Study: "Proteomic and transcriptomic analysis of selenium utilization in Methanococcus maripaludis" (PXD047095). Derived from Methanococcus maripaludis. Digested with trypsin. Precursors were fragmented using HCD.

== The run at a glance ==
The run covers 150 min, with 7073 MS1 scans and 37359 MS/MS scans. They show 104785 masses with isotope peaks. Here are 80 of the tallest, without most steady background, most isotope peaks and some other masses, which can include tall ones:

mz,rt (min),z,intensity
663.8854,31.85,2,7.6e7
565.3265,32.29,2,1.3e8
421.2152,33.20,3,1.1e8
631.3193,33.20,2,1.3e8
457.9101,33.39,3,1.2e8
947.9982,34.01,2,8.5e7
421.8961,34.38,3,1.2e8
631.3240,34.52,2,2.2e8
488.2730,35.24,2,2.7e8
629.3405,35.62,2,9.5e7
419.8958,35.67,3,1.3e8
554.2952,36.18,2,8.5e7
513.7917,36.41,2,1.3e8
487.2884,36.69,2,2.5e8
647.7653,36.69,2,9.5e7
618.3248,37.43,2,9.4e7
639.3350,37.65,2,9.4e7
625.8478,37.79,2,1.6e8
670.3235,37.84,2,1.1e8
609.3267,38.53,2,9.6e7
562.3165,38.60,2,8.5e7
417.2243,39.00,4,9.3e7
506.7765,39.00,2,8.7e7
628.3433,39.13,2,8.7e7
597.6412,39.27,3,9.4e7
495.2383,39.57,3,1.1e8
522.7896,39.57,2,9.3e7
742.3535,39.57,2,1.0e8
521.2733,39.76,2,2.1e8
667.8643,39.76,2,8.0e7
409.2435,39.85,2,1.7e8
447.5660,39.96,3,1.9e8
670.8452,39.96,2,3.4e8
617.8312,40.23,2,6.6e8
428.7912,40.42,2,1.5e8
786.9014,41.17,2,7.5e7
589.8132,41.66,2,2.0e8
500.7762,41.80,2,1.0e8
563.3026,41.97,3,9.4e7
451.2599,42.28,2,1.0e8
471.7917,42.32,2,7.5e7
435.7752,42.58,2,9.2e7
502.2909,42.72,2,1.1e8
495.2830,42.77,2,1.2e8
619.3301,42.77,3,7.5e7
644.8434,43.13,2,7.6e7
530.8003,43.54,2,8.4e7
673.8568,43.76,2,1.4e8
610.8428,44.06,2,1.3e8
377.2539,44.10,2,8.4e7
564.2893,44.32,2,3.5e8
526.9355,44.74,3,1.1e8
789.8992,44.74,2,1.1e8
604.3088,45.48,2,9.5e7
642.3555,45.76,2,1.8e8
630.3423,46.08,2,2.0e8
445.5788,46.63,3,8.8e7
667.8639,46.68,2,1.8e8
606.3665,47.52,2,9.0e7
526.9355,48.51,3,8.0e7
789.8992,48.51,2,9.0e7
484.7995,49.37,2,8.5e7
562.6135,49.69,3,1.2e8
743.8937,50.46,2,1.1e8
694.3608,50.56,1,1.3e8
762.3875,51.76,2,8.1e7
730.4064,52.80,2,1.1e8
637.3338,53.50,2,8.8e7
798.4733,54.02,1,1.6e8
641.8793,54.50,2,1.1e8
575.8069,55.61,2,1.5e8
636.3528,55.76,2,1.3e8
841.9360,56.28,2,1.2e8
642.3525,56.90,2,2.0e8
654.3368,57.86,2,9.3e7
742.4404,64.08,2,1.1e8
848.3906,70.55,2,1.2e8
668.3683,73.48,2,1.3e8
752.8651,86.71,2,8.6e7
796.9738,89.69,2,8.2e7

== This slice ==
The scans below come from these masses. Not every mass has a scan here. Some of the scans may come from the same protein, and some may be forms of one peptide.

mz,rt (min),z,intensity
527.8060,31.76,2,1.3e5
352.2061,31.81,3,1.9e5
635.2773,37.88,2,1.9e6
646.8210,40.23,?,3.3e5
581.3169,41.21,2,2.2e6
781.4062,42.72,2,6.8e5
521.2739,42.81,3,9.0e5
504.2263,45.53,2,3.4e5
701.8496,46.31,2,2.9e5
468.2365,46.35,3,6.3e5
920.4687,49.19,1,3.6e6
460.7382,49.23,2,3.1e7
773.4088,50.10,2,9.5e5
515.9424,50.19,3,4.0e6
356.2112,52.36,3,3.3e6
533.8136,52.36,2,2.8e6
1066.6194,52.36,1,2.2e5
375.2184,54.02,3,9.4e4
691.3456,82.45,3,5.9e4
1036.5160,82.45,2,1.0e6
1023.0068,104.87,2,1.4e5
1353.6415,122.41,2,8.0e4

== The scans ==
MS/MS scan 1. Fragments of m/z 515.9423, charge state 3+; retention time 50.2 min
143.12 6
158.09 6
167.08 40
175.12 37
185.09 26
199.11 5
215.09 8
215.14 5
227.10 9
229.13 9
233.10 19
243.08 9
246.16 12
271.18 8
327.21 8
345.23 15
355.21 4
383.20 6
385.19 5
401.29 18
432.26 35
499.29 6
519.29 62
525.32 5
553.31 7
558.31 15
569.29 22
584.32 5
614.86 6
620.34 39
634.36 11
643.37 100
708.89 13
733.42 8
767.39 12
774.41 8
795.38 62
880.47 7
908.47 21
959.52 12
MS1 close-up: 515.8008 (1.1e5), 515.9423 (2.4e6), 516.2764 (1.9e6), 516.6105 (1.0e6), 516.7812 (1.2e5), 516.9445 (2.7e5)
Leading candidate: EMGLRPELTSSVAR (99%)
Interpreted peaks: 643.37 = y12(2+) | 795.38 = b7-H2O | 519.29 = y5 | 620.34 = y6 | 175.12 = y1 | 432.26 = y4 | 569.29 = b5-H2O | 908.47 = b8-H2O | 233.10 = a2 | 558.31 = y10(2+) | 345.23 = y3 | 708.89 = y13(2+) | 246.16 = y2 | 959.52 = y9 | 634.36 = y12-H2O(2+) | 243.08 = b2-H2O | 227.10 = int(PE) | 229.13 = y2-NH3 | 327.21 = y3-H2O | 733.42 = y7 | 614.86 = y11(2+) | 383.20 = int(RPE) | 158.09 = y1-NH3 | 199.11 = int(PE-CO) | 215.14 = int(LT)

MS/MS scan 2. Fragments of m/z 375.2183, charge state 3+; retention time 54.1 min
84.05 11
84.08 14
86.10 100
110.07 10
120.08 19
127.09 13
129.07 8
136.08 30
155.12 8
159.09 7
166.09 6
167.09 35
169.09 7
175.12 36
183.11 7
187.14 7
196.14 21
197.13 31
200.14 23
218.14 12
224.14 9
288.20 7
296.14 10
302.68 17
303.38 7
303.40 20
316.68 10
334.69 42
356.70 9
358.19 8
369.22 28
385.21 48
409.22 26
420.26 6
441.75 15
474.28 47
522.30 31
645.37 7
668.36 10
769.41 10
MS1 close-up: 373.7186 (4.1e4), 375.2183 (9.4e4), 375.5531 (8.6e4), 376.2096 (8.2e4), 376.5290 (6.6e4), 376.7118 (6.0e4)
Leading candidate: QLITH[Carbamidomethyl]WIR (90%)
Interpreted peaks: 86.10 = imm L/I | 385.21 = y5(2+) | 474.28 = y3 | 334.69 = y4(2+) | 175.12 = y1 | 522.30 = int(LITH[Carbamidomethyl]) | 369.22 = p-H2O(3+) | 409.22 = int(ITH[Carbamidomethyl]) | 441.75 = y6(2+) | 84.05 = imm Q-NH3 | 316.68 = b5-H2O(2+) | 668.36 = y4 | 296.14 = int(TH[Carbamidomethyl]) | 110.07 = imm H | 769.41 = y5 | 224.14 = b2-H2O | 159.09 = imm W | 288.20 = y2

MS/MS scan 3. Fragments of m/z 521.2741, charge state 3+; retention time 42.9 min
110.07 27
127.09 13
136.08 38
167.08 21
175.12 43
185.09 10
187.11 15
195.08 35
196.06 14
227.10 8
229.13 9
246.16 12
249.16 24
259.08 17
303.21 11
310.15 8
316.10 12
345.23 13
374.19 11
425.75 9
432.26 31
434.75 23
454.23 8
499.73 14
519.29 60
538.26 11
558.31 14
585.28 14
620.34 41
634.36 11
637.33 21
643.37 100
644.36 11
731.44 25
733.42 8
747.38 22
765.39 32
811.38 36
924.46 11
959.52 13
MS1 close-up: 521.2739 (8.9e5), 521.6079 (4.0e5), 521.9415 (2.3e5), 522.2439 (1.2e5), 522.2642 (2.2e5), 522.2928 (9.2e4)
Against scan 1, the neutral mass is about 16.00 Da heavier. Shared peaks include scan 1's y3, y4, y5, y6, y7, y9, y10(2+) and y12(2+).
Leading candidate: EM[Oxidation]GLRPELTSSVAR (99%)
Interpreted peaks: 643.37 = y12(2+) | 519.29 = y5 | 175.12 = y1 | 620.34 = y6 | 811.38 = b7-H2O | 765.39 = b7-CH4SO | 432.26 = y4 | 259.08 = b2-H2O | 187.11 = int(SV) | 585.28 = b5-H2O | 558.31 = y10(2+) | 345.23 = y3 | 959.52 = y9 | 246.16 = y2 | 316.10 = b3-H2O | 924.46 = b8-H2O | 634.36 = y12-H2O(2+) | 229.13 = y2-NH3 | 227.10 = int(PE) | 733.42 = y7

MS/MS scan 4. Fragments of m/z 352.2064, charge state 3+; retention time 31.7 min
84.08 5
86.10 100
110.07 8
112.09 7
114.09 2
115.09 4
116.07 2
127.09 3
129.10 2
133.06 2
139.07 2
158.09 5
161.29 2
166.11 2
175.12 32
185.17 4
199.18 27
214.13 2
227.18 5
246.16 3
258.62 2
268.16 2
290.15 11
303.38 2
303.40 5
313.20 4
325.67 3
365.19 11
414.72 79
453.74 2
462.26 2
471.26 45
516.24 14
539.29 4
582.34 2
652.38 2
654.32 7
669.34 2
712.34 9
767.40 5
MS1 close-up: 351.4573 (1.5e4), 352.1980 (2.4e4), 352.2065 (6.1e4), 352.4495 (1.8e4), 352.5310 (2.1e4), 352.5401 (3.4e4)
Leading candidate: LLVGRPEDR (99%)
Interpreted peaks: 86.10 = imm L/I | 414.72 = y7(2+) | 471.26 = y8(2+) | 175.12 = y1 | 199.18 = a2 | 516.24 = y4 | 365.19 = y6(2+) | 290.15 = y2 | 712.34 = y6-NH3 | 112.09 = imm R-NH3 | 227.18 = b2 | 158.09 = y1-NH3 | 313.20 = int(VGR) | 214.13 = int(GR) | 258.62 = y4(2+) | 462.26 = y8-H2O(2+)

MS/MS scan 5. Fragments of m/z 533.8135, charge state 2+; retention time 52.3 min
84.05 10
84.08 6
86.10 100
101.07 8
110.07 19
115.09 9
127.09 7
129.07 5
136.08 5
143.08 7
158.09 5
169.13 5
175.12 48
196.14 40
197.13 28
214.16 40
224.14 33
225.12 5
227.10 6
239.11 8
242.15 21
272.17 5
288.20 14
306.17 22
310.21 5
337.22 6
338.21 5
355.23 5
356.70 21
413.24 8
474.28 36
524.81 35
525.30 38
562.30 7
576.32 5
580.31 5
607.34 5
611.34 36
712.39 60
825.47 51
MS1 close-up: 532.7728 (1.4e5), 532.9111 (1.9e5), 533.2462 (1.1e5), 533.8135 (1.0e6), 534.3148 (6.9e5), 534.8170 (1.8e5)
Compared with scan 2, the neutral mass is about 57.02 Da lighter. The peaks in common include that scan's y1, y2 and y3. Shifted by that mass, divided by the ion's charge: that scan's y4 to 611.34, y4(2+) to 306.17, y5 to 712.39, y5(2+) to 356.70, y6(2+) to 413.24.
Leading candidate: QLITHWIR (99%)
Interpreted peaks: 86.10 = imm L/I | 712.39 = y5 | 825.47 = y6 | 175.12 = y1 | 214.16 = a2 | 525.30 = p-NH3(2+) | 611.34 = y4 | 474.28 = y3 | 524.81 = p-H2O(2+) | 224.14 = b2-H2O | 306.17 = y4(2+) | 356.70 = y5(2+) | 242.15 = b2 | 110.07 = imm H | 288.20 = y2 | 84.05 = imm Q-NH3 | 413.24 = y6(2+) | 239.11 = int(TH) | 101.07 = a1 | 337.22 = b3-H2O | 355.23 = b3 | 158.09 = y1-NH3 | 225.12 = b2-NH3 | 576.32 = b5-NH3 | 338.21 = b3-NH3

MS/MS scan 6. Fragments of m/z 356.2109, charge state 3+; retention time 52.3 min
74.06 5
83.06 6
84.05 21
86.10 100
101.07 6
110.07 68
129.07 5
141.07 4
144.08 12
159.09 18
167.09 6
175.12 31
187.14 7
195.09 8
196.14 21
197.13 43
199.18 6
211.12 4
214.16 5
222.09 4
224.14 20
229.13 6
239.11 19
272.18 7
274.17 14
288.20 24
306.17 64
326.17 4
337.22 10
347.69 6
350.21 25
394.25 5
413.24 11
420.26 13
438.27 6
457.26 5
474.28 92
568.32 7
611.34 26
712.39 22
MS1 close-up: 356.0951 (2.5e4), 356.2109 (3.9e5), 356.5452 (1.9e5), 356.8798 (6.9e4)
Same neutral mass as scan 5, at another charge and at about the same time. Shared peaks include that scan's y1, y2, y3, y4, y4(2+), y5 and y6(2+).
Leading candidate: QLITHWIR (99%)
Interpreted peaks: 86.10 = imm L/I | 474.28 = y3 | 110.07 = imm H | 306.17 = y4(2+) | 175.12 = y1 | 611.34 = y4 | 350.21 = p-H2O(3+) | 288.20 = y2 | 712.39 = y5 | 84.05 = imm Q-NH3 | 224.14 = b2-H2O | 239.11 = int(TH) | 159.09 = imm W | 413.24 = y6(2+) | 337.22 = b3-H2O | 229.13 = y3-NH3(2+) | 347.69 = y5-H2O(2+) | 438.27 = b4-H2O | 101.07 = a1 | 214.16 = a2 | 457.26 = y3-NH3 | 74.06 = imm T | 211.12 = int(TH-CO)

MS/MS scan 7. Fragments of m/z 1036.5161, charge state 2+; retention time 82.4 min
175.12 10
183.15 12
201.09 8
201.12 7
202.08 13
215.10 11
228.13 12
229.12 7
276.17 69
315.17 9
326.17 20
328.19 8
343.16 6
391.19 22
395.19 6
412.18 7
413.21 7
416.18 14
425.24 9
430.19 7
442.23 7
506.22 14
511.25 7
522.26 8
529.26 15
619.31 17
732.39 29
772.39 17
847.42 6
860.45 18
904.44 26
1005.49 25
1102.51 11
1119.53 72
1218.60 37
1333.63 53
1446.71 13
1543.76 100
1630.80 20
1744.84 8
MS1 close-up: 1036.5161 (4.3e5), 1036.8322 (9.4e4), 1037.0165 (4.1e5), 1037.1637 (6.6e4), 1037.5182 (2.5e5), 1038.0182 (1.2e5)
Leading candidate: VDINSPIDVNTGDILDDTR (99%)
Interpreted peaks: 1543.76 = y14 | 1119.53 = y10 | 276.17 = y2 | 1333.63 = y12 | 1218.60 = y11 | 732.39 = y6 | 904.44 = y8 | 1005.49 = y9 | 391.19 = y3 | 1630.80 = y15 | 326.17 = int(PID) | 772.39 = y14(2+) | 619.31 = y5 | 529.26 = b5 | 506.22 = y4 | 202.08 = int(NS) | 1446.71 = y13 | 228.13 = int(IN) | 215.10 = b2 | 1102.51 = y10-NH3 | 175.12 = y1 | 315.17 = int(INS) | 425.24 = int(PIDV) | 1744.84 = y16 | 328.19 = b3 | 511.25 = b5-H2O | 229.12 = int(DI) | 413.21 = int(SPID) | 201.12 = int(DI-CO) | 442.23 = b4 | 430.19 = int(DINS) | 343.16 = int(DIN) | 847.42 = y7

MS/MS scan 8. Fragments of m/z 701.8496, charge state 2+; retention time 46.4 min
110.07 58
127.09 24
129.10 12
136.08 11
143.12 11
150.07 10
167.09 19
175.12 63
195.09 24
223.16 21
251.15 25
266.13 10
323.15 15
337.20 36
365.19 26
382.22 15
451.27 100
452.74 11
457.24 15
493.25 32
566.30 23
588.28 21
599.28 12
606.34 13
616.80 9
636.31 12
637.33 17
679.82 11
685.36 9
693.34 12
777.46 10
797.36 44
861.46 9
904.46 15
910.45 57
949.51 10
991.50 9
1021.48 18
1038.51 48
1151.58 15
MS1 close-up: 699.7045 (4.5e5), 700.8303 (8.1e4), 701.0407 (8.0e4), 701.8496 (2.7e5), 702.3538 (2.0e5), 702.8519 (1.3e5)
Leading candidate: GLGHQIC[Carbamidomethyl]ADYLR (99%)
Interpreted peaks: 451.27 = y3 | 175.12 = y1 | 110.07 = imm H | 910.45 = y7 | 1038.51 = y8 | 797.36 = y6 | 337.20 = a4 | 493.25 = b5 | 365.19 = b4 | 195.09 = int(GH) | 566.30 = y4 | 588.28 = y9(2+) | 167.09 = int(GH-CO) | 1021.48 = y8-NH3 | 637.33 = y5 | 323.15 = int(GHQ) | 606.34 = b6 | 693.34 = p-NH3(2+) | 143.12 = a2 | 136.08 = imm Y | 266.13 = int(HQ) | 616.80 = y10(2+)

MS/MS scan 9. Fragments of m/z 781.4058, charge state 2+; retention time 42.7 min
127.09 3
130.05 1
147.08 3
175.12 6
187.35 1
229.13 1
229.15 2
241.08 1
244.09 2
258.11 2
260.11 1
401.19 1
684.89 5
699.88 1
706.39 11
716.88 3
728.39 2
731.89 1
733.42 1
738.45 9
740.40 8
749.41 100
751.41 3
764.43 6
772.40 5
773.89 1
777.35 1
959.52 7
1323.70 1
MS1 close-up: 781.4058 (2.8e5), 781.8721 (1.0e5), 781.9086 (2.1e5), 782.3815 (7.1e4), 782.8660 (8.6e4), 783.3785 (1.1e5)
The same neutral mass as scan 3, at another charge and at about the same time. Recurring here: scan 3's y1, y7 and y9.
Leading candidate: EM[Oxidation]GLRPELTSSVAR (90%)
Interpreted peaks: 749.41 = p-CH4SO(2+) | 959.52 = y9 | 175.12 = y1 | 772.40 = p-H2O(2+) | 684.89 = y13-CH4SO(2+) | 716.88 = y13(2+) | 733.42 = y7 | 229.13 = y2-NH3

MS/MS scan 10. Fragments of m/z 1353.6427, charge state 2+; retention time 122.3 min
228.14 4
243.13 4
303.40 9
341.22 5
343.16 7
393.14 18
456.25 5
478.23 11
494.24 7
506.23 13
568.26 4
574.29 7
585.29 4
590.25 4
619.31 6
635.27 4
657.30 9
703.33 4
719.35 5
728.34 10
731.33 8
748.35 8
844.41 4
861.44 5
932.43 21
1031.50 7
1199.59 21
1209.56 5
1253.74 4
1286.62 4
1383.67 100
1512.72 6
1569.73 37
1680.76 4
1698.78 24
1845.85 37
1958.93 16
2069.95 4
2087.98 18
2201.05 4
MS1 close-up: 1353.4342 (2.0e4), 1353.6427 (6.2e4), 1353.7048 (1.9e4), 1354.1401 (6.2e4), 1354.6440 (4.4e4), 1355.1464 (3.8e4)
Leading candidate: YDNLIELFEGEPSPAVGFAYGFDR (99%)
Interpreted peaks: 1383.67 = y13 | 1569.73 = y15 | 1845.85 = y17 | 1698.78 = y16 | 1199.59 = y11 | 932.43 = y8 | 393.14 = b3 | 2087.98 = y19 | 1958.93 = y18 | 506.23 = b4 | 478.23 = a4 | 728.34 = y6 | 657.30 = y5 | 748.35 = b6 | 731.33 = b6-NH3 | 1031.50 = y9 | 494.24 = y4 | 343.16 = int(DNL) | 619.31 = b5 | 1512.72 = y14 | 456.25 = int(DNLI) | 341.22 = int(NLI) | 861.44 = b7 | 243.13 = int(IE) | 1680.76 = y16-H2O | 844.41 = b7-NH3 | 1286.62 = y12 | 2069.95 = y19-H2O | 228.14 = int(NL) | 2201.05 = y20

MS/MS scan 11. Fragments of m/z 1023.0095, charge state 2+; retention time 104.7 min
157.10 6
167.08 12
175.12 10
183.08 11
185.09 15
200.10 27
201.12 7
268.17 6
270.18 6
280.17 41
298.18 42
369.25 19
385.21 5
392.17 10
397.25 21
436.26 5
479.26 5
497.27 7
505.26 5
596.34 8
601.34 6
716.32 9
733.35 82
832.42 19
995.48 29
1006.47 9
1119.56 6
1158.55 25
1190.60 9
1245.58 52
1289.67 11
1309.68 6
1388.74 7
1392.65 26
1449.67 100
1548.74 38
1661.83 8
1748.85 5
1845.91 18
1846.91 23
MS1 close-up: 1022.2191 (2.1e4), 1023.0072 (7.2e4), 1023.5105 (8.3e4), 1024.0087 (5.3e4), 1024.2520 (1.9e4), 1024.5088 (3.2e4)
Leading candidate: AQPSLVGFSYYVPMLC[Carbamidomethyl]GR (99%)
Interpreted peaks: 1449.67 = y12 | 733.35 = y6 | 1245.58 = y10 | 298.18 = int(PSL) | 280.17 = int(PSL-H2O) | 1548.74 = y13 | 995.48 = y8 | 200.10 = b2 | 1392.65 = y11 | 1158.55 = y9 | 1846.91 = y16 iso1 | 397.25 = int(PSLV) | 832.42 = y7 | 1845.91 = y16 | 185.09 = int(PS) | 167.08 = int(PS-H2O) | 183.08 = b2-NH3 | 175.12 = y1 | 392.17 = y3 | 716.32 = y6-NH3 | 596.34 = b6 | 1661.83 = y14 | 497.27 = b5 | 201.12 = int(SL) | 157.10 = int(VG) | 270.18 = int(LVG) | 601.34 = int(PSLVGF) | 479.26 = b5-H2O | 505.26 = y4 | 1748.85 = y15

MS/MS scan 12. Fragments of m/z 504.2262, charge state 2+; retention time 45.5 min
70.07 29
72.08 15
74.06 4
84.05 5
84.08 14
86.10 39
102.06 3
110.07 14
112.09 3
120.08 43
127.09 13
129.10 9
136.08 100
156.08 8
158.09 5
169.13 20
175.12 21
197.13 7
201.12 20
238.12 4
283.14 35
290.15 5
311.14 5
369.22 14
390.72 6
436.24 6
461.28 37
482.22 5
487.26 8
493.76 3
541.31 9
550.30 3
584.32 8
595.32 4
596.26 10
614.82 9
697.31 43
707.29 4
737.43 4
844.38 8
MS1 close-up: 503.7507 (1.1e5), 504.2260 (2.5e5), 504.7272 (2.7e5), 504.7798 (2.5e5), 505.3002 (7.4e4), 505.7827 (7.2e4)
Leading candidate: YFTNC[Carbamidomethyl]FR (99%)
Interpreted peaks: 136.08 = imm Y | 697.31 = y5 | 120.08 = imm F | 283.14 = a2 | 175.12 = y1 | 596.26 = y4 | 844.38 = y6 | 311.14 = b2 | 482.22 = y3 | 158.09 = y1-NH3 | 74.06 = imm T | 112.09 = imm R-NH3

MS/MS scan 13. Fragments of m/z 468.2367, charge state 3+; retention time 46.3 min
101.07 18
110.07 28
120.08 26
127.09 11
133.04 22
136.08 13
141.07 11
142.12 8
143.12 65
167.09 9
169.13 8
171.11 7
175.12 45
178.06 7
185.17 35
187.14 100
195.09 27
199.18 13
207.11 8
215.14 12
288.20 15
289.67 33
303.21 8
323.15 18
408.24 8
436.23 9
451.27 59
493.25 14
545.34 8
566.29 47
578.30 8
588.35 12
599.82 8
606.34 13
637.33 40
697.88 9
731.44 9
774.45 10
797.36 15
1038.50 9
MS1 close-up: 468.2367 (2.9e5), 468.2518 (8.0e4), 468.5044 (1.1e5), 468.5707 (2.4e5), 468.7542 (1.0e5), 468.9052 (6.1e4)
The same neutral mass as scan 8, at another charge and at about the same time. Recurring here: that scan's b5, b6, y1, y3, y4, y5, y6 and y8.
Leading candidate: GLGHQIC[Carbamidomethyl]ADYLR (99%)
Interpreted peaks: 143.12 = a2 | 451.27 = y3 | 566.29 = y4 | 175.12 = y1 | 637.33 = y5 | 110.07 = imm H | 195.09 = int(GH) | 133.04 = imm C(cam) | 101.07 = imm Q | 323.15 = int(GHQ) | 288.20 = y2 | 797.36 = y6 | 493.25 = b5 | 136.08 = imm Y | 606.34 = b6 | 167.09 = int(GH-CO) | 436.23 = int(LGHQ) | 1038.50 = y8 | 171.11 = b2

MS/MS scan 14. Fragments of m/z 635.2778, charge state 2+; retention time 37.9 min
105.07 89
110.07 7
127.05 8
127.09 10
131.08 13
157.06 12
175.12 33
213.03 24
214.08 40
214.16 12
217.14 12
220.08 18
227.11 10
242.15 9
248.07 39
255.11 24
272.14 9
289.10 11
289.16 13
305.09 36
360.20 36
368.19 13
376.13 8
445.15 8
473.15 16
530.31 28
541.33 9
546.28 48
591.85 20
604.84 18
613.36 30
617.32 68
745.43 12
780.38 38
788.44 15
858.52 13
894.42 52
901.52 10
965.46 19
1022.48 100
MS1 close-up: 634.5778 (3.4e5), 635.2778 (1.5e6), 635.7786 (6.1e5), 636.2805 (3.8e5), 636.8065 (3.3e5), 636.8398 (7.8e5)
Leading candidate: SC[Carbamidomethyl]GANYAWANR (99%)
Interpreted peaks: 1022.48 = y9 | 617.32 = y5 | 894.42 = y7 | 546.28 = y4 | 248.07 = b2 | 780.38 = y6 | 360.20 = y3 | 305.09 = b3 | 175.12 = y1 | 965.46 = y8 | 220.08 = a2 | 473.15 = b5-NH3 | 289.16 = y2 | 289.10 = int(C[Carbamidomethyl]GA) | 272.14 = y2-NH3 | 376.13 = b4

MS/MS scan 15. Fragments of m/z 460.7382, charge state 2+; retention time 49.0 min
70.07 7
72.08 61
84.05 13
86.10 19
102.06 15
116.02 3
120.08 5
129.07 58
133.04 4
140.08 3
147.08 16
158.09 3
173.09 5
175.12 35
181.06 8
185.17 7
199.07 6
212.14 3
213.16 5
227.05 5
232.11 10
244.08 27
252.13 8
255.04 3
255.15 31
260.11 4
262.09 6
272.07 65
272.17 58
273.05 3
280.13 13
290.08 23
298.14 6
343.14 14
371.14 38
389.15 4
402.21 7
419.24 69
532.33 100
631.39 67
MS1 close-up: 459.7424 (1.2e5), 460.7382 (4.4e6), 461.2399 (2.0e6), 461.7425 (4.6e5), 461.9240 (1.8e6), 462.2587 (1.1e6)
Leading candidate: EC[Carbamidomethyl]VLFPR (99%)
Interpreted peaks: 532.33 = y4 | 419.24 = y3 | 631.39 = y5 | 272.07 = b2-H2O | 72.08 = imm V | 272.17 = y2 | 371.14 = b3-H2O | 175.12 = y1 | 255.15 = y2-NH3 | 290.08 = b2 | 86.10 = imm L/I | 102.06 = a1 | 84.05 = imm E-H2O | 232.11 = int(C[Carbamidomethyl]V-CO) | 185.17 = int(VL-CO) | 70.07 = imm P | 402.21 = y3-NH3 | 262.09 = a2 | 120.08 = imm F | 213.16 = int(VL) | 260.11 = int(C[Carbamidomethyl]V) | 133.04 = imm C(cam) | 389.15 = b3 | 158.09 = y1-NH3

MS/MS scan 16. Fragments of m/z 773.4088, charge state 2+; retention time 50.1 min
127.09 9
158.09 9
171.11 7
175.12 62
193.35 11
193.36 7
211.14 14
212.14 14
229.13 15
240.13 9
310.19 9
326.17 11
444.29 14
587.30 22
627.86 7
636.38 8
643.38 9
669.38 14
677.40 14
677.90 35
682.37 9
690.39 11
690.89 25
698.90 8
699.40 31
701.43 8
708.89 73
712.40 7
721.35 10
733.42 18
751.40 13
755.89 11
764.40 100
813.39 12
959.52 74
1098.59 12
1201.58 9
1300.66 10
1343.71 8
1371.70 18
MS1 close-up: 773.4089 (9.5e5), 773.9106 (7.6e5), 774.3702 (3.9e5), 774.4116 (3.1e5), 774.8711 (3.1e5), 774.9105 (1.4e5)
Same neutral mass as scan 1, in a different charge state and at about the same time. Shared peaks include scan 1's y1, y7, y9 and y13(2+).
Leading candidate: EMGLRPELTSSVAR (90%)
Interpreted peaks: 764.40 = p-H2O(2+) | 959.52 = y9 | 708.89 = y13(2+) | 175.12 = y1 | 587.30 = b5 | 733.42 = y7 | 1371.70 = b13 | 229.13 = y2-NH3 | 813.39 = b7 | 1098.59 = y10-NH3 | 1300.66 = b12 | 158.09 = y1-NH3 | 1343.71 = a13 | 171.11 = int(GL)

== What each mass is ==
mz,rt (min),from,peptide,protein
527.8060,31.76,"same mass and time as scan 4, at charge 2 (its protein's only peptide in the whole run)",LLVGRPEDR,rnp1 (rests on one peptide)
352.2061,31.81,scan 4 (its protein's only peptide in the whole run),LLVGRPEDR,rnp1 (rests on one peptide)
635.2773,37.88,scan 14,SC[Carbamidomethyl]GANYAWANR,rtcB
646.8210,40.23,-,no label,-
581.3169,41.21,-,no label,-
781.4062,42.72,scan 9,EM[Oxidation]GLRPELTSSVAR,hisS
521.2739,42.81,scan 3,EM[Oxidation]GLRPELTSSVAR,hisS
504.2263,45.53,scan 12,YFTNC[Carbamidomethyl]FR,hisS
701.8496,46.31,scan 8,GLGHQIC[Carbamidomethyl]ADYLR,rtcB
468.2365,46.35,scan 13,GLGHQIC[Carbamidomethyl]ADYLR,rtcB
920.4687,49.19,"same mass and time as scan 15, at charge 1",EC[Carbamidomethyl]VLFPR,aspS
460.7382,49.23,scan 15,EC[Carbamidomethyl]VLFPR,aspS
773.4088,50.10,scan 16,EMGLRPELTSSVAR,hisS
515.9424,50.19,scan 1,EMGLRPELTSSVAR,hisS
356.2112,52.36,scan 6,QLITHWIR,rtcB
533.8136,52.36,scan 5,QLITHWIR,rtcB
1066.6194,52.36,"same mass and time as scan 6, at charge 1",QLITHWIR,rtcB
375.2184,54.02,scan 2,QLITH[Carbamidomethyl]WIR,rtcB
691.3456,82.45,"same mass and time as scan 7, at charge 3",VDINSPIDVNTGDILDDTR,pgk
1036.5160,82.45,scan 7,VDINSPIDVNTGDILDDTR,pgk
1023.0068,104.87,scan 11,AQPSLVGFSYYVPMLC[Carbamidomethyl]GR,pgk
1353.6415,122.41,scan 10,YDNLIELFEGEPSPAVGFAYGFDR,hisS

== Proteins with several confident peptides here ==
- Scans 1, 3, 9, 10, 12 and 16: 3 peptides of Histidine--tRNA ligase (hisS, P60921). These scans cover residues 71-84, 101-107 and 291-314 of its 416 residues.
- Scans 2, 5, 6, 8, 13 and 14: 3 peptides of tRNA-splicing ligase RtcB (rtcB, Q6LXF9). These scans cover residues 239-250 and 286-304 of its 480 residues.
- Scans 7 and 11: 2 peptides of Phosphoglycerate kinase (pgk, P62423). These scans cover residues 19-37 and 165-182 of its 414 residues.